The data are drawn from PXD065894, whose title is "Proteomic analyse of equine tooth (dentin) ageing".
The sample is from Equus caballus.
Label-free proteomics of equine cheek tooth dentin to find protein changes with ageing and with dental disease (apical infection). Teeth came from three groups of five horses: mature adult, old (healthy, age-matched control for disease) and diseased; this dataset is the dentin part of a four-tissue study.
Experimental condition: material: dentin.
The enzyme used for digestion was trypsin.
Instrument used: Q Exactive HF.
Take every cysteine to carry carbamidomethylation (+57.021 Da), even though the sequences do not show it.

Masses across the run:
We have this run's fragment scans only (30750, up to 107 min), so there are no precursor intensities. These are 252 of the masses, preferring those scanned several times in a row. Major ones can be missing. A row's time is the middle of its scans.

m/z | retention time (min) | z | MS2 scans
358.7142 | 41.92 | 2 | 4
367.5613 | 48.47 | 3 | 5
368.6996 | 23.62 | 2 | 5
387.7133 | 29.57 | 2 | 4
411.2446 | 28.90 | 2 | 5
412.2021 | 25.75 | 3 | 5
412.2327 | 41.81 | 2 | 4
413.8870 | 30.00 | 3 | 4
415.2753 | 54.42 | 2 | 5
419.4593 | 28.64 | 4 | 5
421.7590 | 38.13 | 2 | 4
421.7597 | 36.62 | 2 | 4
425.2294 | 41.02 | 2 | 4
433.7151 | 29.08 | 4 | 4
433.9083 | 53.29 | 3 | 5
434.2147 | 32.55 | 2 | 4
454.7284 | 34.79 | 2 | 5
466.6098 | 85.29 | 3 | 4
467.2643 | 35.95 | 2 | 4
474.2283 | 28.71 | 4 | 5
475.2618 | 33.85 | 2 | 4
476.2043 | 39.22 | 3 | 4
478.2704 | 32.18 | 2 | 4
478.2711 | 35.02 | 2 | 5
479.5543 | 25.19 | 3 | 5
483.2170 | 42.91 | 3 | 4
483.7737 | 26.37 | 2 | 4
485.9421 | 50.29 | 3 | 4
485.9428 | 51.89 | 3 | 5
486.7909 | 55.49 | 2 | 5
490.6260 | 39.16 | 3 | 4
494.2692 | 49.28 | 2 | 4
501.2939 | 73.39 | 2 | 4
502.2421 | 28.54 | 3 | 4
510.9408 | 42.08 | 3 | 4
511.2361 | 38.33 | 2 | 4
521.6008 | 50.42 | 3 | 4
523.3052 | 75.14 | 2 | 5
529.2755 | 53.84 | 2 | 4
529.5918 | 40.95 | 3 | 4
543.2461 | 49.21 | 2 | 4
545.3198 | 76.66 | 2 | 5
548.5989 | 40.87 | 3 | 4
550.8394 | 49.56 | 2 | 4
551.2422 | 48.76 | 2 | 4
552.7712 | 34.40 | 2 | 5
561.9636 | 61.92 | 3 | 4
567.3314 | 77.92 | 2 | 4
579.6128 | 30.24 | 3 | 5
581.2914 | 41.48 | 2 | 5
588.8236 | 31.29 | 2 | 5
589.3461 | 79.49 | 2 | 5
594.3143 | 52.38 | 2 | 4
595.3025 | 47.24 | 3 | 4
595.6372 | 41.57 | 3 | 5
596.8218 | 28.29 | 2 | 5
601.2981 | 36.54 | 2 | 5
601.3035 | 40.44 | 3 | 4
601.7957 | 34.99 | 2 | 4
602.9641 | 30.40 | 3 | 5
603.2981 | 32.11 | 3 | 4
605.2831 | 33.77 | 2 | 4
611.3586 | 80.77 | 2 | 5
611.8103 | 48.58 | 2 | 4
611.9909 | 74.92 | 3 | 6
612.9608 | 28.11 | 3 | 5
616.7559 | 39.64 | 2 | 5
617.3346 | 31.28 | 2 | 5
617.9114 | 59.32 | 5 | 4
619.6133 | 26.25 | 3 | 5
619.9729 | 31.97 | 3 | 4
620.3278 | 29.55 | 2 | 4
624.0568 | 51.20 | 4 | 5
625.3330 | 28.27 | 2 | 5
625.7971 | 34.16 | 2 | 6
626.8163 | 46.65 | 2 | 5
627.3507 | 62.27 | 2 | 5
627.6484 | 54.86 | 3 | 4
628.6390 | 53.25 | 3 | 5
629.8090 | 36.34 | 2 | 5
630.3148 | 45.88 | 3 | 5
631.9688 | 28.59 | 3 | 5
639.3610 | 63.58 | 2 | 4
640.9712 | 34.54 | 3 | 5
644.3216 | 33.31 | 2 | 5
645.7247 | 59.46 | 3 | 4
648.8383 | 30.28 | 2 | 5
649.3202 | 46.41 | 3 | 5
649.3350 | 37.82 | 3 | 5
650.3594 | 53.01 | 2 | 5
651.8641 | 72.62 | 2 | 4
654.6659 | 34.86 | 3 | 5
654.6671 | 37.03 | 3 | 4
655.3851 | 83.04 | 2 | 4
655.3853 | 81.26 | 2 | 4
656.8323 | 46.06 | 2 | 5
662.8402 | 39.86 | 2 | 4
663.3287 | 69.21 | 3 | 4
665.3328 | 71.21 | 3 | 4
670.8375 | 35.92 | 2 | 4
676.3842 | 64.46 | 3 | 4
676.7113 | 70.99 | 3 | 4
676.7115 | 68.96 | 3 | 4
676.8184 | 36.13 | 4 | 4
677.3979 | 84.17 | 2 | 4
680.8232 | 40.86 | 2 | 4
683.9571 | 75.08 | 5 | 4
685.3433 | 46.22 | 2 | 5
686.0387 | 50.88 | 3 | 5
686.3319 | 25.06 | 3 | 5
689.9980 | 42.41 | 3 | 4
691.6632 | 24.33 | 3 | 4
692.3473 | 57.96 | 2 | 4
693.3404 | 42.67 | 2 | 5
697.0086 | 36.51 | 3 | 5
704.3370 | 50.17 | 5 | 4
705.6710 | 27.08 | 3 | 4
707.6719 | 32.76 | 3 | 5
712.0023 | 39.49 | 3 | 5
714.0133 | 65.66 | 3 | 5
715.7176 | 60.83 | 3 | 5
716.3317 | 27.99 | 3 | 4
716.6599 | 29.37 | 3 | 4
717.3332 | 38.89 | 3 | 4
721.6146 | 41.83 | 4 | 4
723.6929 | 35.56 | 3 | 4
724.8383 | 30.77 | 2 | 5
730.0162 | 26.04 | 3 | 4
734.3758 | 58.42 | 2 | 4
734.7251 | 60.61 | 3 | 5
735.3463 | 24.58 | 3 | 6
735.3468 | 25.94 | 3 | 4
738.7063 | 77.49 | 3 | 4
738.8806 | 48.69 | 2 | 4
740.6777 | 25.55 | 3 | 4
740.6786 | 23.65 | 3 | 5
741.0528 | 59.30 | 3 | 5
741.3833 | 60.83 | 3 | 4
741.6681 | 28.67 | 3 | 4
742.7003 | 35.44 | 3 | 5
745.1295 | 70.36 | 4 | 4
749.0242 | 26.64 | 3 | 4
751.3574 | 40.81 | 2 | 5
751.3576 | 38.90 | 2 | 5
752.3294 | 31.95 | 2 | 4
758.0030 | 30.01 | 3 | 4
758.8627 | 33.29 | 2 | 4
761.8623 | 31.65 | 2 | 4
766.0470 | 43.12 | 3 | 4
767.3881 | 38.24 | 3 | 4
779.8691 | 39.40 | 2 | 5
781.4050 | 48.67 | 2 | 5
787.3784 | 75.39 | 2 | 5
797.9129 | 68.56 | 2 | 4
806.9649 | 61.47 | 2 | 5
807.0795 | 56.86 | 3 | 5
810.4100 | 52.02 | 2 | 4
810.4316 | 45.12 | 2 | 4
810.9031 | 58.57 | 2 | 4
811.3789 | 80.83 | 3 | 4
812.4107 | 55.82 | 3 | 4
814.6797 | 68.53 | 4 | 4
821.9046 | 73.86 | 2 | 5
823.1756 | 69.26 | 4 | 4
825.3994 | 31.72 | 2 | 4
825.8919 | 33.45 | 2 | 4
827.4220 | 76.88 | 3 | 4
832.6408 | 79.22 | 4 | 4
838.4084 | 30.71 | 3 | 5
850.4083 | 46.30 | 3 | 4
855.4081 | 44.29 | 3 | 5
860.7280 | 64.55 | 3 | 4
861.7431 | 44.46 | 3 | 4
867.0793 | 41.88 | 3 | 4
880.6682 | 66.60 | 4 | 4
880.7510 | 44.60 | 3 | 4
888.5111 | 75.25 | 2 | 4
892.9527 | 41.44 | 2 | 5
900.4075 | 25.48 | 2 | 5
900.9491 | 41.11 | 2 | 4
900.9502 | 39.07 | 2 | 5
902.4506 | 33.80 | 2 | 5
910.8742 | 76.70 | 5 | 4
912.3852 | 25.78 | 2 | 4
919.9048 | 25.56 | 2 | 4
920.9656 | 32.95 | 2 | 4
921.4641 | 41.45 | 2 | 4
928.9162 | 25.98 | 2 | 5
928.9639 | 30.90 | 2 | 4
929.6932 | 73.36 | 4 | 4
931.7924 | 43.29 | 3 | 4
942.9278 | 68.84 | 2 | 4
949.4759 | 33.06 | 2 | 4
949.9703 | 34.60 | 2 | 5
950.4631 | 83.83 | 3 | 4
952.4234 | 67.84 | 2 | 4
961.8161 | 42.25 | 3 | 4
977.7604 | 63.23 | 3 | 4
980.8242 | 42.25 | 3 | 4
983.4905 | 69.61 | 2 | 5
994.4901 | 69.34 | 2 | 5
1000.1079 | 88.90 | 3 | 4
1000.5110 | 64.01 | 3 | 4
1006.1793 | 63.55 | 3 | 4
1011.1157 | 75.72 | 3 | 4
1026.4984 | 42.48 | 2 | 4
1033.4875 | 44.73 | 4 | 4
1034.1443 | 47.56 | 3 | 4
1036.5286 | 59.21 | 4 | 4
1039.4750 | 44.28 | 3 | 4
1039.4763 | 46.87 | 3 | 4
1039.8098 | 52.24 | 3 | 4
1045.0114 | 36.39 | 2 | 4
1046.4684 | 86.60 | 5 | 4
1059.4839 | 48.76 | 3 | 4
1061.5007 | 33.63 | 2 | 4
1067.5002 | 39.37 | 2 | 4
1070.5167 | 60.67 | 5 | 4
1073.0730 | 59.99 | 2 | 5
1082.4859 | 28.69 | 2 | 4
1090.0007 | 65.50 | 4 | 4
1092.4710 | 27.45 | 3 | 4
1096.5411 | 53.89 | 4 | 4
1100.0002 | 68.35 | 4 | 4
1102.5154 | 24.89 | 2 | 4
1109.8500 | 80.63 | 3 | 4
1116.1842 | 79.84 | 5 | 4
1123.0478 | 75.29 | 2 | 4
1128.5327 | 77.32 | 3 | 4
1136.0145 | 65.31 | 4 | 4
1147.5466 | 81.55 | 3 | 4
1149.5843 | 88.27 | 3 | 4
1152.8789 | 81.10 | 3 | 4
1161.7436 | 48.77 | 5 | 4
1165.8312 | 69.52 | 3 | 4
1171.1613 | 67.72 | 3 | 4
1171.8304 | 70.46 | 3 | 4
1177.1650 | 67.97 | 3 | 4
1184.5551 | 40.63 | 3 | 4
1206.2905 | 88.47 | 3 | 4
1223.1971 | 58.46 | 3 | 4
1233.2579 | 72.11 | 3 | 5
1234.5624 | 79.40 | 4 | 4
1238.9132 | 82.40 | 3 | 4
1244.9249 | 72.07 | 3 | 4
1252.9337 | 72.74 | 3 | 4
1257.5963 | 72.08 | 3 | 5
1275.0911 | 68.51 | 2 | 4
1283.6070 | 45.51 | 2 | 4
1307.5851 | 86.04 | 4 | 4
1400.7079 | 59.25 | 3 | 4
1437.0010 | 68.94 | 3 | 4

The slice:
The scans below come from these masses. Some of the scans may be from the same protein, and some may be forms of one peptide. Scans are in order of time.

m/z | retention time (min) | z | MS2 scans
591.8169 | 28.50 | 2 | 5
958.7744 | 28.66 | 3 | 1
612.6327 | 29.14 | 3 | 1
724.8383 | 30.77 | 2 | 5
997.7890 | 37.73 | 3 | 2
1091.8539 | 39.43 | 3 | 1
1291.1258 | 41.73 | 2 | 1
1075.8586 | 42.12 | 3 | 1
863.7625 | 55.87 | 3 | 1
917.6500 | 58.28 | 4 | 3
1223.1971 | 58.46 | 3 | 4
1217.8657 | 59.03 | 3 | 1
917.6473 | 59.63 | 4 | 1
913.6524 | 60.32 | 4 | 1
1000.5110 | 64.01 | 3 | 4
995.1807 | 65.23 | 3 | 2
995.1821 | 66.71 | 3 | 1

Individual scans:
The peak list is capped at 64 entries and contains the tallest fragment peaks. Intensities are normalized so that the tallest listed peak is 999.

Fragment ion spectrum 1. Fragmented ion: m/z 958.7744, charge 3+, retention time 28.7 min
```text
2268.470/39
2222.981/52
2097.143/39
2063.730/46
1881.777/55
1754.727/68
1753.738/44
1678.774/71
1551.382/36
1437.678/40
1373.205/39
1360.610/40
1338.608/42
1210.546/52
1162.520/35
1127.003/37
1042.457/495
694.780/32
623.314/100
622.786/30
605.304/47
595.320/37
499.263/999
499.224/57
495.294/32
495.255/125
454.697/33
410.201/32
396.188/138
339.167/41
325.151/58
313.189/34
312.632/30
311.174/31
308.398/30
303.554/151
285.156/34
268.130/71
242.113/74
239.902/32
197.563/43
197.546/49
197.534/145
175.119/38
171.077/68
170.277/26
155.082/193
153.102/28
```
Fragment annotation: y1 +R = 175.119 | y5 = 499.263 | y11 = 1042.457 | y30²⁺ = 1360.610 | b2 +GP = 155.082 | b3 +P(ox) = 268.130 | b4 +G = 325.151 | b5 +A = 396.188 | b6 +V = 495.255 | b8 +GA = 623.314 | b8-H2O = 605.304 | a8 = 595.320 | int(P(ox)G) = 171.077 | int(P(ox)GA) = 242.113 | int(GAVG) = 285.156 | int(PP(ox)GA) = 339.167
Likeliest peptide: GPP(ox)GAVGAP(ox)GVNGAP(ox)GEAGRDGNP(ox)GSDGPP(ox)GR, probability 35%
Protein: Collagen type I alpha 2 chain (COL1A2, F6RTI8), if the peptide is right

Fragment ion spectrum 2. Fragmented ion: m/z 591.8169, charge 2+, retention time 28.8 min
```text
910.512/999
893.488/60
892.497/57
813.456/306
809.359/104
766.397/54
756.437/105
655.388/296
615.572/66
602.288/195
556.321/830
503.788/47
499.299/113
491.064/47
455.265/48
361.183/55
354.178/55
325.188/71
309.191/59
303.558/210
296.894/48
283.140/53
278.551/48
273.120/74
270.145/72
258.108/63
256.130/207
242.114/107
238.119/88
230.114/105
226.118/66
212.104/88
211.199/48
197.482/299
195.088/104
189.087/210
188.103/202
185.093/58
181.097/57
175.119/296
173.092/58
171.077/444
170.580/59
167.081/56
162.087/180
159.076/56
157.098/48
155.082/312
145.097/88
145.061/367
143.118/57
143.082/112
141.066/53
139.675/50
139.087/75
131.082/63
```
Fragment annotation: y1 +R = 175.119 | y5 = 499.299 | y6 +G = 556.321 | y7 +V = 655.388 | y8 +T = 756.437 | y9 +G = 813.456 | y10 +P = 910.512 | b2 +SG = 145.061 | b3 +Q = 273.120 | y10-H2O = 892.497 | y10-NH3 = 893.488 | int(GT-CO) = 131.082 | int(GT-H2O) = 141.066 | int(PG) = 155.082 | int(VG) = 157.098 | int(GT) = 159.076 | int(QP) = 226.118 | int(PGT-H2O) = 238.119 | int(PGT) = 256.130 | int(GQP) = 283.140 | int(VGPA) = 325.188
Likeliest peptide: SGQPGTVGPAGVR, probability 99%
Protein: Collagen type I alpha 2 chain (COL1A2, F6RTI8)

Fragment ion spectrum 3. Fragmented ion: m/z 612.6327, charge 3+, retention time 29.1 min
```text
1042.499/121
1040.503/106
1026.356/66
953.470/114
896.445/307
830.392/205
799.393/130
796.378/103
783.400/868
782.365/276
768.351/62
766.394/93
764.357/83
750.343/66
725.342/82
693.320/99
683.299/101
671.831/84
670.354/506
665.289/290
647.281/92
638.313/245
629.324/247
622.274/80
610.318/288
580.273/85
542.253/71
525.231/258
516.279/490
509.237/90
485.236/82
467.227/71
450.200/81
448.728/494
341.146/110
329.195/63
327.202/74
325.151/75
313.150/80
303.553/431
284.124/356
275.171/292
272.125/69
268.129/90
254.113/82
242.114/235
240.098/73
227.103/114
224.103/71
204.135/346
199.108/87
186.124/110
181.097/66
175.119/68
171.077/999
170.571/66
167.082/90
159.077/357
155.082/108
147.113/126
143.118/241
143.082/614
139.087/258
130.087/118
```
Fragment annotation: y1 +K = 147.113 | y2 +G = 204.135 | y3 +A = 275.171 | y6 +P(ox)GA = 516.279 | y7 +P(ox) = 629.324 | y9 +P(ox)G = 799.393 | y10 +P = 896.445 | y10²⁺ = 448.728 | y11 +G = 953.470 | y12 +S = 1040.503 | b2 +TG = 159.077 | b3 +P(ox) = 272.125 | b8 = 683.299 | b9 +I = 796.378 | y1-NH3 = 130.087 | y2-H2O = 186.124 | y9-NH3 = 782.365 | b3-H2O = 254.113 | b8-H2O = 665.289 | int(GPS-H2O) = 224.103 | int(GPS) = 242.114 | int(P(ox)GP) = 268.129 | int(GP(ox)P(ox)) = 284.124 | int(P(ox)GAA) = 313.150 | int(GPP(ox)G) = 325.151 | int(GP(ox)P(ox)G) = 341.146 | int(P(ox)P(ox)GPSG) = 525.231
Likeliest peptide: TGP(ox)P(ox)GPSGISGPP(ox)GP(ox)P(ox)GAAGK, probability 40%; or TGP(ox)P(ox)GPSGISGP(ox)P(ox)GPP(ox)GAAGK, probability 25%
Protein: Collagen type I alpha 2 chain (COL1A2, F6RTI8), if the peptide is right

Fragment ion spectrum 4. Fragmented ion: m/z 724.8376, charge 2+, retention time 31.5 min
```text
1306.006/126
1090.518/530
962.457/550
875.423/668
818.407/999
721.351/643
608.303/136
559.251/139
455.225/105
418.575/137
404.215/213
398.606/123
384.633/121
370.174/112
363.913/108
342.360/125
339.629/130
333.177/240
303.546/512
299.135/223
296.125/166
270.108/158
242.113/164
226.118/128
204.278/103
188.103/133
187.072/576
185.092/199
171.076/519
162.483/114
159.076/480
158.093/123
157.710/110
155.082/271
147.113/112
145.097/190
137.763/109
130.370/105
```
Fragment annotation: y1 +K = 147.113 | y3 +GE = 333.177 | y4 +A = 404.215 | y6 +GF = 608.303 | y7 +P(ox) = 721.351 | y8 +P = 818.407 | y9 +G = 875.423 | y10 +S = 962.457 | y12 +GA = 1090.518 | int(GP) = 155.082 | int(TG) = 159.076 | int(P(ox)G) = 171.076 | int(GE) = 187.072 | int(SGP) = 242.113
Likeliest peptide: AGETGASGPP(ox)GFAGEK, probability 75%
Protein: Collagen type I alpha 2 chain (COL1A2, F6RTI8), if the peptide is right

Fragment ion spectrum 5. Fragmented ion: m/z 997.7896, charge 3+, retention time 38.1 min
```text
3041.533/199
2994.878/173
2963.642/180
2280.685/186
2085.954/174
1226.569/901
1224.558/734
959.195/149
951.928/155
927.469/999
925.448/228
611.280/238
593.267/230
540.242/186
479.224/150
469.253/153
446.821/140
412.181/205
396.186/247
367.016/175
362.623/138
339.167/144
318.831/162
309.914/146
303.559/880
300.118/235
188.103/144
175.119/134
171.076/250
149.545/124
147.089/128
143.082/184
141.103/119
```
Fragment annotation: y1 +R = 175.119 | y10 = 927.469 | y13 +P(ox)GE = 1226.569 | b5 = 396.186 | b7 +SG = 540.242 | b8 +A = 611.280 | b8-H2O = 593.267 | int(GEP(ox)) = 300.118 | int(PP(ox)GA) = 339.167
Likeliest peptide: GPP(ox)GASGAP(ox)GPQGFQGP(ox)AGEP(ox)GEP(ox)GQTGPAGAR, probability 10%; or GPP(ox)GASGAP(ox)GP(ox)QGFQGPAGEP(ox)GEP(ox)GQTGPAGAR, probability 10%; or GP(ox)PGASGAP(ox)GPQGFQGP(ox)AGEP(ox)GEP(ox)GQTGPAGAR, probability 5%; or GP(ox)PGASGAP(ox)GP(ox)QGFQGPAGEP(ox)GEP(ox)GQTGPAGAR, probability 5%
Protein: Collagen type I alpha 2 chain (COL1A2, F6RTI8), if the peptide is right

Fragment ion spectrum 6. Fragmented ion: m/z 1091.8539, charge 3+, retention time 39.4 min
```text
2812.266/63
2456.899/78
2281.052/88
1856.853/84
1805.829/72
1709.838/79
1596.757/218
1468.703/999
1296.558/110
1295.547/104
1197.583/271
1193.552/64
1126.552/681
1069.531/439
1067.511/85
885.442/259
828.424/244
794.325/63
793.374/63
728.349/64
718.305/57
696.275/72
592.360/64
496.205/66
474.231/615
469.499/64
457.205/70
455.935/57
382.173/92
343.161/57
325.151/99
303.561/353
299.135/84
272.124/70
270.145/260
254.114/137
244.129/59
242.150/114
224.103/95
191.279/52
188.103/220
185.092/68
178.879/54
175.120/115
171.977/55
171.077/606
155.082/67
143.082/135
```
Fragment annotation: y1 +R = 175.120 | y4 +P(ox)GE = 474.231 | y8 = 828.424 | y9 +G = 885.442 | y11 +PS = 1069.531 | y12 +G = 1126.552 | y13 +A = 1197.583 | y16 +P(ox)GT = 1468.703 | y18 +GA = 1596.757 | y19 +L = 1709.838 | b2 +GP = 155.082 | b4 +SG = 299.135 | b14 = 1295.547 | b20 = 1805.829 | y4-NH3 = 457.205 | b3-H2O = 224.103 | int(GP(ox)-CO) = 143.082 | int(GP(ox)) = 171.077 | int(PS) = 185.092 | int(LGA) = 242.150 | int(P(ox)GT-H2O) = 254.114 | int(P(ox)GV) = 270.145 | int(P(ox)GT) = 272.124 | int(AP(ox)GT) = 343.161 | b14 M+1 = 1296.558
Likeliest peptide: GPSGP(ox)P(ox)GP(ox)DGNKGEP(ox)GVLGAP(ox)GTAGPSGPSGLP(ox)GER, probability 30%
Protein: Collagen type I alpha 2 chain (COL1A2, F6RTI8), if the peptide is right

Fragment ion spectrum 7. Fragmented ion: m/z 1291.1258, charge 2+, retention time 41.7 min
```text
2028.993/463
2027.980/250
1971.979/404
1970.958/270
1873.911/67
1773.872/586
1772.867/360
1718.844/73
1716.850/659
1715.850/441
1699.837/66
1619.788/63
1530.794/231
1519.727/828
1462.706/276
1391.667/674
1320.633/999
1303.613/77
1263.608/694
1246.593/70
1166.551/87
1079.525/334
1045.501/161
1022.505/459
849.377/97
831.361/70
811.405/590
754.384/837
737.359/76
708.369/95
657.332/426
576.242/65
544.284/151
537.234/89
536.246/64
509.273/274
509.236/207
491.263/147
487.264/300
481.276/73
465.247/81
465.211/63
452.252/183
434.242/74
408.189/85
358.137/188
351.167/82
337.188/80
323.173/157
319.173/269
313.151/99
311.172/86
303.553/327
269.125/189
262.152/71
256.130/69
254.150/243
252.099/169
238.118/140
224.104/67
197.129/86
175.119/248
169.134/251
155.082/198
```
Fragment annotation: y1 +R = 175.119 | y2 +S = 262.152 | y3 +G = 319.173 | y5 +PA = 487.264 | y6 +G = 544.284 | y7 +P(ox) = 657.332 | y8 +P = 754.384 | y9 +G = 811.405 | y11 +PN = 1022.505 | y12 +G = 1079.525 | y13 +S = 1166.551 | y14 +P = 1263.608 | y15 +G = 1320.633 | y16 +A = 1391.667 | y17 +A = 1462.706 | y18 +G = 1519.727 | y20 +PV = 1715.850 | y21 +G = 1772.867 | y22 +T = 1873.911 | y23 +P = 1970.958 | y24 +G = 2027.980 | b4 = 358.137 | y8-NH3 = 737.359 | y14-NH3 = 1246.593 | y15-NH3 = 1303.613 | b6-H2O = 536.246 | b6-NH3 = 537.234 | b10-NH3 = 849.377 | b12-NH3 = 1045.501 | int(GP) = 155.082 | int(PV-CO) = 169.134 | int(PV) = 197.129 | int(GPT-H2O) = 238.118 | int(GPV) = 254.150 | int(GPT) = 256.130 | int(NGP) = 269.125 | int(GPVG) = 311.172 | int(GPTG) = 313.151 | int(PVGPT) = 452.252 | int(PVGPTG) = 509.273 | y20 M+1 = 1716.850 | y21 M+1 = 1773.872 | y24 M+1 = 2028.993
Likeliest peptide: GENGPVGPTGPVGAAGPSGPNGPP(ox)GPAGSR, probability 90%
Protein: Collagen type I alpha 2 chain (COL1A2, F6RTI8)

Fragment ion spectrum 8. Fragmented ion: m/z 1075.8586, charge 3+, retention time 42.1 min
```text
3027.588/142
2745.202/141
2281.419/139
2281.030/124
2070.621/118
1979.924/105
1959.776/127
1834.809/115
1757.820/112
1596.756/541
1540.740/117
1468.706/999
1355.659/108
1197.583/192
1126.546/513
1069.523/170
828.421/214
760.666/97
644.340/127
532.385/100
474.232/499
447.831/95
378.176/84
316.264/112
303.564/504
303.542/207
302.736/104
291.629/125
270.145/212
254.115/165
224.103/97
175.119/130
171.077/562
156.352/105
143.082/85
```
Fragment annotation: y1 +R = 175.119 | y4 +P(ox)GE = 474.232 | y6 +GL = 644.340 | y8 +PS = 828.421 | y11 +PSG = 1069.523 | y12 +G = 1126.546 | y13 +A = 1197.583 | y15 +GT = 1355.659 | y16 +P(ox) = 1468.706 | y18 +GA = 1596.756 | b20 = 1757.820 | b3-H2O = 224.103 | b5-H2O = 378.176 | int(P(ox)G-CO) = 143.082 | int(P(ox)G) = 171.077 | int(P(ox)GV) = 270.145
Likeliest peptide: GPSGPPGPDGNKGEP(ox)GVLGAP(ox)GTAGPSGPSGLP(ox)GER, probability 20%; or GPSGPP(ox)GPDGNKGEPGVLGAP(ox)GTAGPSGPSGLP(ox)GER, probability 15%
Protein: Collagen type I alpha 2 chain (COL1A2, F6RTI8), if the peptide is right

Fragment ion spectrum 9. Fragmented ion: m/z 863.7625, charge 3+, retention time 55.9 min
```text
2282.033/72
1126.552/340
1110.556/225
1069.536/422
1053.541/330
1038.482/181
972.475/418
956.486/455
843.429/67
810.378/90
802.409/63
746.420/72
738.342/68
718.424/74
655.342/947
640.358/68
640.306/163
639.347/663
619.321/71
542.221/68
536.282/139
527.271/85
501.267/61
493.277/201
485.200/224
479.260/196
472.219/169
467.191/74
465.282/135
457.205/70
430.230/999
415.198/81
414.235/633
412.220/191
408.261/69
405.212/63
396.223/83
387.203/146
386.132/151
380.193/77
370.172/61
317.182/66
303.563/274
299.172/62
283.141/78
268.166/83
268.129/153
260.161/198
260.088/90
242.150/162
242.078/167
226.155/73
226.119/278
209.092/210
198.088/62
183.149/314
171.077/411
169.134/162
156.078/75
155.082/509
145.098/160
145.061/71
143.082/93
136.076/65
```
Fragment annotation: y2 +P(ox)K = 260.161 | y3 +G = 317.182 | y4 +P(ox) = 430.230 | y5 +A = 501.267 | y7 +PG = 655.342 | y8 +F = 802.409 | y10 +P(ox)G = 972.475 | y11 +P = 1069.536 | y12 +G = 1126.552 | b2 +GS = 145.061 | b3 +D = 260.088 | b13 = 1038.482 | y2-H2O = 242.150 | y3-H2O = 299.172 | y4-H2O = 412.220 | b3-H2O = 242.078 | b5-H2O = 386.132 | b6-H2O = 485.200 | b7-H2O = 542.221 | b9-H2O = 738.342 | int(GPA) = 226.119 | int(GPP(ox)) = 268.129 | int(GPI) = 268.166 | int(GPAG) = 283.141 | int(PP(ox)GF) = 415.198 | int(P(ox)GFPG) = 472.219 | int(PVGPAG) = 479.260 | int(PAGPIG) = 493.277
Likeliest peptide: GSDGSVGPVGPAGPIGSAGPP(ox)GFPGAP(ox)GP(ox)K, probability 25%; or GSDGSVGPVGPAGP(ox)IGSAGPPGFPGAP(ox)GP(ox)K, probability 5%
Protein: Collagen type I alpha 2 chain (COL1A2, F6RTI8), if the peptide is right

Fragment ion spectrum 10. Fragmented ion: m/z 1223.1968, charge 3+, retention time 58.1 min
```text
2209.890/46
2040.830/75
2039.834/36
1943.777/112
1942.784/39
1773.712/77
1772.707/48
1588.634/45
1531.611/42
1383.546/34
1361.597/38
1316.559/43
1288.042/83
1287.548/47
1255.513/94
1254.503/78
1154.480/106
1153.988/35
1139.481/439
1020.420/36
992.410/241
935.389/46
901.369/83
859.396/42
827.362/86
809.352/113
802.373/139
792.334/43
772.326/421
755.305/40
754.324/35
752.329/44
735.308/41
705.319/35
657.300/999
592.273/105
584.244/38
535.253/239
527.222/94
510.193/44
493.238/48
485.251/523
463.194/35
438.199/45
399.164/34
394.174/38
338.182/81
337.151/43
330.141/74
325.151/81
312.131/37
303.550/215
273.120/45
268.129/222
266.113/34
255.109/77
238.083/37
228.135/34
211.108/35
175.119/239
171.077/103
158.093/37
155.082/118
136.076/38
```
Fragment annotation: y1 +R = 175.119 | y2 +Y = 338.182 | y3 +F = 485.251 | y5 +GD = 657.300 | y6 +D = 772.326 | y7 +Y = 935.389 | y8 +G = 992.410 | y9 +F = 1139.481 | y10 +D = 1254.503 | y13 +GGY = 1531.611 | y14 +G = 1588.634 | y16 +PS = 1772.707 | y18 +P(ox)G = 1942.784 | y19 +P = 2039.834 | y19²⁺ = 1020.420 | y21 +P(ox)G = 2209.890 | y22²⁺ +P = 1153.988 | y25²⁺ +P(ox)PG = 1287.548 | b3 +GSQ = 273.120 | b4 +G = 330.141 | b10 = 827.362 | b16 = 1361.597 | y1-NH3 = 158.093 | y6-H2O = 754.324 | y6-NH3 = 755.305 | b3-H2O = 255.109 | b4-H2O = 312.131 | b5-H2O = 399.164 | b6-H2O = 527.222 | b7-H2O = 584.244 | b9-H2O = 752.329 | b10-H2O = 809.352 | int(GP) = 155.082 | int(P(ox)G) = 171.077 | int(PP(ox)) = 211.108 | int(GPP(ox)) = 268.129 | int(GPP(ox)G) = 325.151 | int(P(ox)GP(ox)PG) = 438.199 | int(PAGPP(ox)G) = 493.238 | int(PP(ox)GP(ox)PG) = 535.253 | Imm-Y = 136.076 | y10 M+1 = 1255.513 | y25²⁺ M+1 = 1288.042 | y16 M+1 = 1773.712 | y19 M+1 = 2040.830
Likeliest peptide: GSQGSQGPAGPP(ox)GP(ox)PGPP(ox)GPP(ox)GPSGGGYDFGYDGDFYR, probability 60%; or GSQGSQGPAGPPGP(ox)P(ox)GPP(ox)GPP(ox)GPSGGGYDFGYDGDFYR, probability 10%
Protein: Collagen type I alpha 2 chain (COL1A2, F6RTI8), if the peptide is right

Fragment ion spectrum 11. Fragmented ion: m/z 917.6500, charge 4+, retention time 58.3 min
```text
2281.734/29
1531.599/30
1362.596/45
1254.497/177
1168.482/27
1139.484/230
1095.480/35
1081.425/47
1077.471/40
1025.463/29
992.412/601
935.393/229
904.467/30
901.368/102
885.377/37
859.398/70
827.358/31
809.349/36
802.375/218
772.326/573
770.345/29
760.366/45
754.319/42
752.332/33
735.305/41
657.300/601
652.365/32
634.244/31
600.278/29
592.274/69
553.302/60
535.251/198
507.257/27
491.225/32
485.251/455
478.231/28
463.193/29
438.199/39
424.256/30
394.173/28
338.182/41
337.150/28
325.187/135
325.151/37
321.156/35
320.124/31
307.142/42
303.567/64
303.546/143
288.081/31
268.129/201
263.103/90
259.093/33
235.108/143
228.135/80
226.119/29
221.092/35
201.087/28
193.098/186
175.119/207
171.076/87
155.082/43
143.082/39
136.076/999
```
Fragment annotation: nothing assigned
Likeliest peptide: unassigned

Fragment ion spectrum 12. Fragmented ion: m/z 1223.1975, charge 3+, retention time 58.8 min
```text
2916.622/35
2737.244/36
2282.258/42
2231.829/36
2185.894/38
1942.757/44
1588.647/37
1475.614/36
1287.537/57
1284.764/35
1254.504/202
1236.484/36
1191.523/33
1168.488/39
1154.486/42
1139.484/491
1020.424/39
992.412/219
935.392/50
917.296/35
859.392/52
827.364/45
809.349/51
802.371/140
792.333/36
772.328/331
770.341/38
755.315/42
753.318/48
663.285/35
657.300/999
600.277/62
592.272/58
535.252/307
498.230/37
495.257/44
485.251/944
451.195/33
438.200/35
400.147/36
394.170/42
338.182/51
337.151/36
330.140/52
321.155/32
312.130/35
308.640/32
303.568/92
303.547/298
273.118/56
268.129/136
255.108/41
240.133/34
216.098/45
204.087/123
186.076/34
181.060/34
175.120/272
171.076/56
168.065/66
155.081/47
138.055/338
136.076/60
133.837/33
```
Fragment annotation: y1 +R = 175.120 | y2 +Y = 338.182 | y3 +F = 485.251 | y4 +D = 600.277 | y5 +G = 657.300 | y6 +D = 772.328 | y7 +Y = 935.392 | y8 +G = 992.412 | y9 +F = 1139.484 | y10 +D = 1254.504 | y14 = 1588.647 | y18 = 1942.757 | y19²⁺ +P = 1020.424 | y25²⁺ = 1287.537 | b3 +GSQ = 273.118 | b4 +G = 330.140 | b9 = 770.341 | b10 +G = 827.364 | b14 = 1191.523 | y2-NH3 = 321.155 | y10-H2O = 1236.484 | b3-H2O = 255.108 | b4-H2O = 312.130 | b5-NH3 = 400.147 | b9-NH3 = 753.318 | b10-H2O = 809.349 | int(GP) = 155.081 | int(P(ox)G) = 171.076 | int(SQ) = 216.098 | int(GPP(ox)) = 268.129 | int(P(ox)GPP(ox)G) = 438.200 | int(PP(ox)GPP(ox)G) = 535.252 | Imm-Y = 136.076
Likeliest peptide: GSQGSQGPAGPP(ox)GPP(ox)GP(ox)PGPP(ox)GPSGGGYDFGYDGDFYR, probability 30%; or GSQGSQGPAGP(ox)PGPP(ox)GPP(ox)GPP(ox)GPSGGGYDFGYDGDFYR, probability 30%
Protein: Collagen type I alpha 2 chain (COL1A2, F6RTI8), if the peptide is right

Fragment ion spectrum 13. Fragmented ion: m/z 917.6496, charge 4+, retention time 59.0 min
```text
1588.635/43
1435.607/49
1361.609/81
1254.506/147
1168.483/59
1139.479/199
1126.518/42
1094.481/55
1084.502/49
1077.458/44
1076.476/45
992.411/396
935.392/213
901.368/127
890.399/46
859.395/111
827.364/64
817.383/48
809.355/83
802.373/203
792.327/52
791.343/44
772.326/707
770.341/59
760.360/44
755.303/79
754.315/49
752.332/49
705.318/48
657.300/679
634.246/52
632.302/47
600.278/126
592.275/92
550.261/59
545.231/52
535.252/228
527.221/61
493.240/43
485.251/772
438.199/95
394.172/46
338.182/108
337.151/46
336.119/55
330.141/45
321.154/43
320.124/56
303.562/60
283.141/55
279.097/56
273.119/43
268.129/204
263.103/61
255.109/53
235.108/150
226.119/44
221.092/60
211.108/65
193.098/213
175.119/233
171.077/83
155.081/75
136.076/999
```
Fragment annotation: y1 +R = 175.119 | y2 +Y = 338.182 | y3 +F = 485.251 | y4 +D = 600.278 | y5 +G = 657.300 | y6 +D = 772.326 | y7 +Y = 935.392 | y8 +G = 992.411 | y9 +F = 1139.479 | y10 +D = 1254.506 | y14 = 1588.635 | b3 +GSQ = 273.119 | b4 +G = 330.141 | b6 +SQ = 545.231 | b9 +GPA = 770.341 | b10 +G = 827.364 | b13 +PP(ox)G = 1094.481 | b16 +P(ox)PG = 1361.609 | y2-NH3 = 321.154 | y6-H2O = 754.315 | y6-NH3 = 755.303 | b3-H2O = 255.109 | b6-H2O = 527.221 | b9-H2O = 752.332 | b10-H2O = 809.355 | b13-H2O = 1076.476 | b13-NH3 = 1077.458 | int(GP) = 155.081 | int(P(ox)G) = 171.077 | int(GY-CO) = 193.098 | int(PP(ox)) = 211.108 | int(GY) = 221.092 | int(GPA) = 226.119 | int(DF-CO) = 235.108 | int(DF) = 263.103 | int(GPP(ox)) = 268.129 | int(YD) = 279.097 | int(QGP) = 283.141 | int(DFG) = 320.124 | int(GYD) = 336.119 | int(P(ox)GP(ox)PG) = 438.199 | int(PAGPP(ox)G) = 493.240 | int(PP(ox)GP(ox)PG) = 535.252 | Imm-Y = 136.076
Likeliest peptide: GSQGSQGPAGPP(ox)GP(ox)PGPP(ox)GPP(ox)GPSGGGYDFGYDGDFYR, probability 20%; or GSQGSQGPAGP(ox)PGPP(ox)GPP(ox)GPP(ox)GPSGGGYDFGYDGDFYR, probability 20%
Protein: Collagen type I alpha 2 chain (COL1A2, F6RTI8), if the peptide is right

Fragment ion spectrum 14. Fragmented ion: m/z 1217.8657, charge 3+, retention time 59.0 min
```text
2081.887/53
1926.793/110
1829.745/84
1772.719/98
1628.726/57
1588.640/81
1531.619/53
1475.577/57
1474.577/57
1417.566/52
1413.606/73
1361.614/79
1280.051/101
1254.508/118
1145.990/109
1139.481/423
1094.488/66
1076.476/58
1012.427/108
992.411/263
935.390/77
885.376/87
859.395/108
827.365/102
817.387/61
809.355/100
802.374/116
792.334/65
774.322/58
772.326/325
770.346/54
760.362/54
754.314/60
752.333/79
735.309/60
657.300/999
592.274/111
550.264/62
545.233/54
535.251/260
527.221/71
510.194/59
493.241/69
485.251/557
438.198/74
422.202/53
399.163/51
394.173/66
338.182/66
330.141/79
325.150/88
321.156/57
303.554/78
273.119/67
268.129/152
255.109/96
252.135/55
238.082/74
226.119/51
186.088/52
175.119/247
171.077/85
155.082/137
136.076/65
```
Fragment annotation: y1 +R = 175.119 | y2 +Y = 338.182 | y3 +F = 485.251 | y5 +GD = 657.300 | y6 +D = 772.326 | y7 +Y = 935.390 | y8 +G = 992.411 | y9 +F = 1139.481 | y10 +D = 1254.508 | y11 +Y = 1417.566 | y13 +GG = 1531.619 | y14 +G = 1588.640 | y16 +PS = 1772.719 | y17 +G = 1829.745 | y18 +P = 1926.793 | y19²⁺ +P = 1012.427 | y22²⁺ +PP(ox)G = 1145.990 | b3 +GSQ = 273.119 | b4 +G = 330.141 | b6 +SQ = 545.233 | b9 +GPA = 770.346 | b10 +G = 827.365 | b13 +PP(ox)G = 1094.488 | b16 +PP(ox)G = 1361.614 | b19 +PP(ox)G = 1628.726 | y2-NH3 = 321.156 | y6-H2O = 754.314 | b3-H2O = 255.109 | b5-H2O = 399.163 | b6-H2O = 527.221 | b9-H2O = 752.333 | b10-H2O = 809.355 | b13-H2O = 1076.476 | int(GP) = 155.082 | int(P(ox)G) = 171.077 | int(QG) = 186.088 | int(GPA) = 226.119 | int(GPP) = 252.135 | int(GPP(ox)) = 268.129 | int(GPP(ox)G) = 325.150 | int(P(ox)GPPG) = 422.202 | int(P(ox)GPP(ox)G) = 438.198 | int(PAGPP(ox)G) = 493.241 | int(PP(ox)GPP(ox)G) = 535.251 | Imm-Y = 136.076
Likeliest peptide: GSQGSQGPAGPP(ox)GPP(ox)GPP(ox)GPPGPSGGGYDFGYDGDFYR, probability 60%
Protein: Collagen type I alpha 2 chain (COL1A2, F6RTI8), if the peptide is right

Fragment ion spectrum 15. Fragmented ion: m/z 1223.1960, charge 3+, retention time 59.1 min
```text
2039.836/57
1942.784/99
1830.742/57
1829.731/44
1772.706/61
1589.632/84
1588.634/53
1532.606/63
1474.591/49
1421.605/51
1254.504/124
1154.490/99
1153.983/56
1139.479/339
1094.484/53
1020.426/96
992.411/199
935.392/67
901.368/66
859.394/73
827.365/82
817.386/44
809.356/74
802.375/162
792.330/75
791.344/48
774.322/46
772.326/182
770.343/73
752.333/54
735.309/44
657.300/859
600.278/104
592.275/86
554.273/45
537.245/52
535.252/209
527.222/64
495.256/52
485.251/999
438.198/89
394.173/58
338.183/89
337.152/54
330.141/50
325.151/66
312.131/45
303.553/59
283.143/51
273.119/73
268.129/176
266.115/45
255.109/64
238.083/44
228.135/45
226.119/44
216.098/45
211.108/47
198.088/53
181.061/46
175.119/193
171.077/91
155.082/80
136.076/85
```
Fragment annotation: y1 +R = 175.119 | y2 +Y = 338.183 | y3 +F = 485.251 | y4 +D = 600.278 | y5 +G = 657.300 | y6 +D = 772.326 | y7 +Y = 935.392 | y8 +G = 992.411 | y9 +F = 1139.479 | y10 +D = 1254.504 | y12 +GY = 1474.591 | y14 +GG = 1588.634 | y16 +PS = 1772.706 | y17 +G = 1829.731 | y18 +P(ox) = 1942.784 | y19 +P = 2039.836 | y19²⁺ = 1020.426 | y22²⁺ +P(ox)PG = 1153.983 | b3 +GSQ = 273.119 | b4 +G = 330.141 | b9 = 770.343 | b10 +G = 827.365 | b13 +PP(ox)G = 1094.484 | b3-H2O = 255.109 | b4-H2O = 312.131 | b6-H2O = 527.222 | b9-H2O = 752.333 | b10-H2O = 809.356 | int(GP) = 155.082 | int(P(ox)G) = 171.077 | int(SQ-H2O) = 198.088 | int(PP(ox)) = 211.108 | int(SQ) = 216.098 | int(GPA) = 226.119 | int(GPP(ox)) = 268.129 | int(QGP) = 283.143 | int(GPP(ox)G) = 325.151 | int(P(ox)GPP(ox)G) = 438.198 | int(PP(ox)GPP(ox)G) = 535.252 | Imm-Y = 136.076 | y22²⁺ M+1 = 1154.490 | y14 M+1 = 1589.632 | y17 M+1 = 1830.742
Likeliest peptide: GSQGSQGPAGPP(ox)GPP(ox)GP(ox)PGPP(ox)GPSGGGYDFGYDGDFYR, probability 35%; or GSQGSQGPAGP(ox)PGPP(ox)GPP(ox)GPP(ox)GPSGGGYDFGYDGDFYR, probability 35%
Protein: Collagen type I alpha 2 chain (COL1A2, F6RTI8), if the peptide is right

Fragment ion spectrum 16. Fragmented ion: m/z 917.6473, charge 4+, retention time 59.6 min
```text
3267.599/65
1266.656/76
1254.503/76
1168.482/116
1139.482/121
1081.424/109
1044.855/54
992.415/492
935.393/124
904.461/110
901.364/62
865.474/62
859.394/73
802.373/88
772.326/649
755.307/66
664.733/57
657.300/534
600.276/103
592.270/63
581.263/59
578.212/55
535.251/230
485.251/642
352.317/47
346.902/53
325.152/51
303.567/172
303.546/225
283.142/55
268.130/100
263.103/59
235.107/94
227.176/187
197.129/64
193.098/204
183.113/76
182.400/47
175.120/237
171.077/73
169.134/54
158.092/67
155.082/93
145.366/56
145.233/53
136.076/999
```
Fragment annotation: nothing assigned
Likeliest peptide: none found

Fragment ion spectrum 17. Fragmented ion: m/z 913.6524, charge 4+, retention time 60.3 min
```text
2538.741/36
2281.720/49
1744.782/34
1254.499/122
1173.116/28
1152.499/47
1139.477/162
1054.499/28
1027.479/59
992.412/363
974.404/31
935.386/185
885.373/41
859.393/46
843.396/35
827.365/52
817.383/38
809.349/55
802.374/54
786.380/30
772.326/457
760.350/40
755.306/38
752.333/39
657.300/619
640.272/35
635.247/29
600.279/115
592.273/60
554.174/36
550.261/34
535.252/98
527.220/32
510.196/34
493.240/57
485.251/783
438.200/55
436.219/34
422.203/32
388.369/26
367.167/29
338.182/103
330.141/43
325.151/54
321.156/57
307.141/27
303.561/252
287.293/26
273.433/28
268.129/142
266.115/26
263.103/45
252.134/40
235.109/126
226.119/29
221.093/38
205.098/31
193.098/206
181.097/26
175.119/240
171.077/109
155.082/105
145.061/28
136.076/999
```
Fragment annotation: y1 +R = 175.119 | y2 +Y = 338.182 | y3 +F = 485.251 | y4 +D = 600.279 | y5 +G = 657.300 | y6 +D = 772.326 | y7 +Y = 935.386 | y8 +G = 992.412 | y9 +F = 1139.477 | y10 +D = 1254.499 | b2 +GS = 145.061 | b4 +QG = 330.141 | b10 = 827.365 | y2-NH3 = 321.156 | y5-NH3 = 640.272 | y6-NH3 = 755.306 | y8-H2O = 974.404 | b6-H2O = 527.220 | b9-H2O = 752.333 | b10-H2O = 809.349 | int(GP) = 155.082 | int(P(ox)G) = 171.077 | int(GY-CO) = 193.098 | int(FG) = 205.098 | int(GY) = 221.093 | int(GPA) = 226.119 | int(DF-CO) = 235.109 | int(GPP) = 252.134 | int(DF) = 263.103 | int(GPP(ox)) = 268.129 | int(GPP(ox)G) = 325.151 | int(P(ox)GPPG) = 422.203 | int(PAGPP(ox)) = 436.219 | int(P(ox)GPP(ox)G) = 438.200 | int(PAGPP(ox)G) = 493.240 | int(PP(ox)GPP(ox)G) = 535.252 | Imm-Y = 136.076
Likeliest peptide: GSQGSQGPAGPP(ox)GPP(ox)GPP(ox)GPPGPSGGGYDFGYDGDFYR, probability 5%; or GSQGSQGPAGPP(ox)GPP(ox)GPPGPP(ox)GPSGGGYDFGYDGDFYR, probability 5%; or GSQGSQGPAGPP(ox)GPPGPP(ox)GPP(ox)GPSGGGYDFGYDGDFYR, probability 5%; or GSQGSQGPAGPPGPP(ox)GPP(ox)GPP(ox)GPSGGGYDFGYDGDFYR, probability 5%
Protein: Collagen type I alpha 2 chain (COL1A2, F6RTI8), if the peptide is right

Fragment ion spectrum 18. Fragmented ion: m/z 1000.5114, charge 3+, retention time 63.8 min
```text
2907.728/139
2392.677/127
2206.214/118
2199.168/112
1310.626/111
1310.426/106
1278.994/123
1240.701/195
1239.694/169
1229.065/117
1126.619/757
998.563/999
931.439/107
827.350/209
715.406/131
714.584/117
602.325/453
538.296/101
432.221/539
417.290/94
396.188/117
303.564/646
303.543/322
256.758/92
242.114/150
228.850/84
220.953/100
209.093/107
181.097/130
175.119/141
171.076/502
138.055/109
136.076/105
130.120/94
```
Fragment annotation: y1 +R = 175.119 | y4 +P(ox)GS = 432.221 | y6 +GL = 602.325 | y7 +L = 715.406 | y10 +P(ox)GI = 998.563 | y12 +GA = 1126.619 | y13 +L = 1239.694 | b3 +GPS = 242.114 | b10 = 827.350 | int(P(ox)G) = 171.076 | int(P(ox)GPQ) = 396.188 | y13 M+1 = 1240.701
Likeliest peptide: GPSGEP(ox)GTAGPP(ox)GTP(ox)GPQGLLGAP(ox)GILGLP(ox)GSR, probability 30%
Protein: Collagen type I alpha 2 chain (COL1A2, F6RTI8), if the peptide is right

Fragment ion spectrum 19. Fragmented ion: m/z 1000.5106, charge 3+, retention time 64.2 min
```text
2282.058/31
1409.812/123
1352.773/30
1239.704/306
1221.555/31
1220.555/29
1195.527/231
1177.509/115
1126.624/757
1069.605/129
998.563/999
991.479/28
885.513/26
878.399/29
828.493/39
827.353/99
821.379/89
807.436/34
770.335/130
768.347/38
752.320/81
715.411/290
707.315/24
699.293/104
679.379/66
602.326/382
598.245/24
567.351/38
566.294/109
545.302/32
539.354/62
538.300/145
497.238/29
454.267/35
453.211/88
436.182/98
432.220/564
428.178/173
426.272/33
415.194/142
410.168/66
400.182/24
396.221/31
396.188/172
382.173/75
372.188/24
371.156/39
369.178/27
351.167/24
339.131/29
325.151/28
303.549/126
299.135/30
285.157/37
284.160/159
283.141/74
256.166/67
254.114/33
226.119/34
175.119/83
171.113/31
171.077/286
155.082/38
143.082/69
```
Fragment annotation: y1 +R = 175.119 | y4 +P(ox)GS = 432.220 | y5 +L = 545.302 | y6 +G = 602.326 | y7 +L = 715.411 | y8 +I = 828.493 | y9 +G = 885.513 | y10 +P(ox) = 998.563 | y11 +A = 1069.605 | y12 +G = 1126.624 | y13 +L = 1239.704 | y15 +GL = 1409.812 | b2 +GP = 155.082 | b4 +SG = 299.135 | b5 +E = 428.178 | b7 +P(ox)G = 598.245 | b8 +T = 699.293 | b9 +A = 770.335 | b10 +G = 827.353 | b14 = 1195.527 | y4-NH3 = 415.194 | b5-H2O = 410.168 | b9-H2O = 752.320 | b14-H2O = 1177.509 | a5 = 400.182 | int(P(ox)G-CO) = 143.082 | int(P(ox)G) = 171.077 | int(GL) = 171.113 | int(PQ) = 226.119 | int(GPQ) = 283.141 | int(P(ox)GI) = 284.160 | int(GPP(ox)G) = 325.151 | int(PP(ox)GT) = 369.178 | int(PSGE) = 371.156 | int(P(ox)GPQ) = 396.188 | int(PQGL) = 396.221 | int(P(ox)GPQG) = 453.211 | int(P(ox)GILG) = 454.267 | int(P(ox)GTAGP) = 497.238 | int(P(ox)GPQGL) = 566.294 | int(P(ox)GILGL) = 567.351
Likeliest peptide: GPSGEP(ox)GTAGPP(ox)GTP(ox)GPQGLLGAP(ox)GILGLP(ox)GSR, probability 65%
Protein: Collagen type I alpha 2 chain (COL1A2, F6RTI8), if the peptide is right

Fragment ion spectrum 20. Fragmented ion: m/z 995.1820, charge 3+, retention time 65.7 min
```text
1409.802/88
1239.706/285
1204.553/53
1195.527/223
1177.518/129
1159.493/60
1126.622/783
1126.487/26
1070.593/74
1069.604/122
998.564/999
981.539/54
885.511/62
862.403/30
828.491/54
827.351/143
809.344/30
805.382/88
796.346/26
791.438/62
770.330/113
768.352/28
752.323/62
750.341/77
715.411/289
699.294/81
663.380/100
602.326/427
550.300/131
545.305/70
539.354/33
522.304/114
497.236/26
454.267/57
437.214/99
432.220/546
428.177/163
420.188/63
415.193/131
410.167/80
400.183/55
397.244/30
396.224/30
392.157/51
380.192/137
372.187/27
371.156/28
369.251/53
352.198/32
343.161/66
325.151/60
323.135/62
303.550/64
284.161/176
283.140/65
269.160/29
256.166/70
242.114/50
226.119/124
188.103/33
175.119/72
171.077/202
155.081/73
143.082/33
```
Fragment annotation: y1 +R = 175.119 | y4 +P(ox)GS = 432.220 | y5 +L = 545.305 | y6 +G = 602.326 | y7 +L = 715.411 | y8 +I = 828.491 | y9 +G = 885.511 | y10 +P(ox) = 998.564 | y11 +A = 1069.604 | y12 +G = 1126.622 | y13 +L = 1239.706 | y15 +GL = 1409.802 | b2 +GP = 155.081 | b3 +S = 242.114 | b5 +GE = 428.177 | b8 +P(ox)GT = 699.294 | b9 +A = 770.330 | b10 +G = 827.351 | b14 = 1195.527 | y4-NH3 = 415.193 | y10-NH3 = 981.539 | b5-H2O = 410.167 | b9-H2O = 752.323 | b10-H2O = 809.344 | b14-H2O = 1177.518 | a5 = 400.183 | int(P(ox)G-CO) = 143.082 | int(P(ox)G) = 171.077 | int(PQ) = 226.119 | int(GPQ) = 283.140 | int(P(ox)GI) = 284.161 | int(GPP(ox)G) = 325.151 | int(P(ox)GTA) = 343.161 | int(PSGE) = 371.156 | int(PGPQ) = 380.192 | int(PQGL) = 396.224 | int(P(ox)GIL) = 397.244 | int(PGPQG) = 437.214 | int(P(ox)GILG) = 454.267 | int(P(ox)GTAGP) = 497.236 | int(PGPQGL) = 550.300
Likeliest peptide: GPSGEP(ox)GTAGPP(ox)GTPGPQGLLGAP(ox)GILGLP(ox)GSR, probability 65%
Protein: Collagen type I alpha 2 chain (COL1A2, F6RTI8), if the peptide is right

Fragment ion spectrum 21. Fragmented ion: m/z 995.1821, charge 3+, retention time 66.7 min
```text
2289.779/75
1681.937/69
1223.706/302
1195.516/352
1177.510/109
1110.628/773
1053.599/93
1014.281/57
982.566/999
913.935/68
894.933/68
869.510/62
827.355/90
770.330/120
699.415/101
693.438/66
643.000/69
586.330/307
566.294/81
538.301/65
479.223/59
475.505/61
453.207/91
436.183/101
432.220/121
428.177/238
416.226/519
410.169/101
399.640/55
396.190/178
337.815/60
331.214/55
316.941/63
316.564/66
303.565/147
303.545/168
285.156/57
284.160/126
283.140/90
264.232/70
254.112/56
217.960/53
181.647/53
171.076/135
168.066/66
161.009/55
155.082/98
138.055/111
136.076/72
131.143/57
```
Fragment annotation: y4 = 416.226 | y6 +GL = 586.330 | y7 +L = 699.415 | y9 +GI = 869.510 | y10 +P(ox) = 982.566 | y11 +A = 1053.599 | y12 +G = 1110.628 | y13 +L = 1223.706 | b2 +GP = 155.082 | b5 +SGE = 428.177 | b9 = 770.330 | b10 +G = 827.355 | b14 = 1195.516 | y6-NH3²⁺ = 285.156 | b5-H2O = 410.169 | b14-H2O = 1177.510 | int(P(ox)G) = 171.076 | int(GPQ) = 283.140 | int(P(ox)GI) = 284.160 | int(P(ox)GPQ) = 396.190 | int(P(ox)GPQG) = 453.207 | int(P(ox)GPQGL) = 566.294
Likeliest peptide: GPSGEP(ox)GTAGPP(ox)GTP(ox)GPQGLLGAP(ox)GILGLPGSR, probability 35%
Protein: Collagen type I alpha 2 chain (COL1A2, F6RTI8), if the peptide is right

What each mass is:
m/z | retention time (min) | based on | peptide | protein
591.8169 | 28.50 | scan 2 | SGQPGTVGPAGVR | COL1A2
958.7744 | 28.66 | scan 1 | GPP(ox)GAVGAP(ox)GVNGAP(ox)GEAGRDGNP(ox)GSDGPP(ox)GR (only a guess) | COL1A2, if the peptide is right
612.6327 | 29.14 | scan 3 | TGP(ox)P(ox)GPSGISGPP(ox)GP(ox)P(ox)GAAGK (only a guess) | COL1A2, if the peptide is right
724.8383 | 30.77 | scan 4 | AGETGASGPP(ox)GFAGEK (uncertain) | COL1A2, if the peptide is right
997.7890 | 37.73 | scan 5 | GPP(ox)GASGAP(ox)GPQGFQGP(ox)AGEP(ox)GEP(ox)GQTGPAGAR (only a guess) | COL1A2, if the peptide is right
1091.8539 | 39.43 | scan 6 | GPSGP(ox)P(ox)GP(ox)DGNKGEP(ox)GVLGAP(ox)GTAGPSGPSGLP(ox)GER (only a guess) | COL1A2, if the peptide is right
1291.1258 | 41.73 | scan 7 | GENGPVGPTGPVGAAGPSGPNGPP(ox)GPAGSR | COL1A2
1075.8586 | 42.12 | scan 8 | GPSGPPGPDGNKGEP(ox)GVLGAP(ox)GTAGPSGPSGLP(ox)GER (only a guess) | COL1A2, if the peptide is right
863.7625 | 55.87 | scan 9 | GSDGSVGPVGPAGPIGSAGPP(ox)GFPGAP(ox)GP(ox)K (only a guess) | COL1A2, if the peptide is right
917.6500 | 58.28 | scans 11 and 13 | GSQGSQGPAGPP(ox)GP(ox)PGPP(ox)GPP(ox)GPSGGGYDFGYDGDFYR (only a guess) | COL1A2, if the peptide is right
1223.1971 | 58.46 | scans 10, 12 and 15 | GSQGSQGPAGPP(ox)GP(ox)PGPP(ox)GPP(ox)GPSGGGYDFGYDGDFYR (uncertain) | COL1A2, if the peptide is right
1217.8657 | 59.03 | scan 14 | GSQGSQGPAGPP(ox)GPP(ox)GPP(ox)GPPGPSGGGYDFGYDGDFYR (uncertain) | COL1A2, if the peptide is right
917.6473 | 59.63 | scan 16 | unknown | -
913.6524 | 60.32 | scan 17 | GSQGSQGPAGPP(ox)GPP(ox)GPP(ox)GPPGPSGGGYDFGYDGDFYR (only a guess) | COL1A2, if the peptide is right
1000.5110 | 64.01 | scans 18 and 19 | GPSGEP(ox)GTAGPP(ox)GTP(ox)GPQGLLGAP(ox)GILGLP(ox)GSR (uncertain) | COL1A2, if the peptide is right
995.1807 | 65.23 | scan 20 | GPSGEP(ox)GTAGPP(ox)GTPGPQGLLGAP(ox)GILGLP(ox)GSR (uncertain) | COL1A2, if the peptide is right
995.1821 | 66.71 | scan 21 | GPSGEP(ox)GTAGPP(ox)GTP(ox)GPQGLLGAP(ox)GILGLPGSR (only a guess) | COL1A2, if the peptide is right

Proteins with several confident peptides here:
- Scans 2 and 7: 2 peptides of Collagen type I alpha 2 chain (COL1A2, F6RTI8). These scans cover residues 746-775 and 1066-1078 of its 1364 residues. Scans 1, 3, 4, 5, 6, 8, 9, 10, 12, 13, 14, 15, 17, 18, 19, 20 and 21 may belong here too.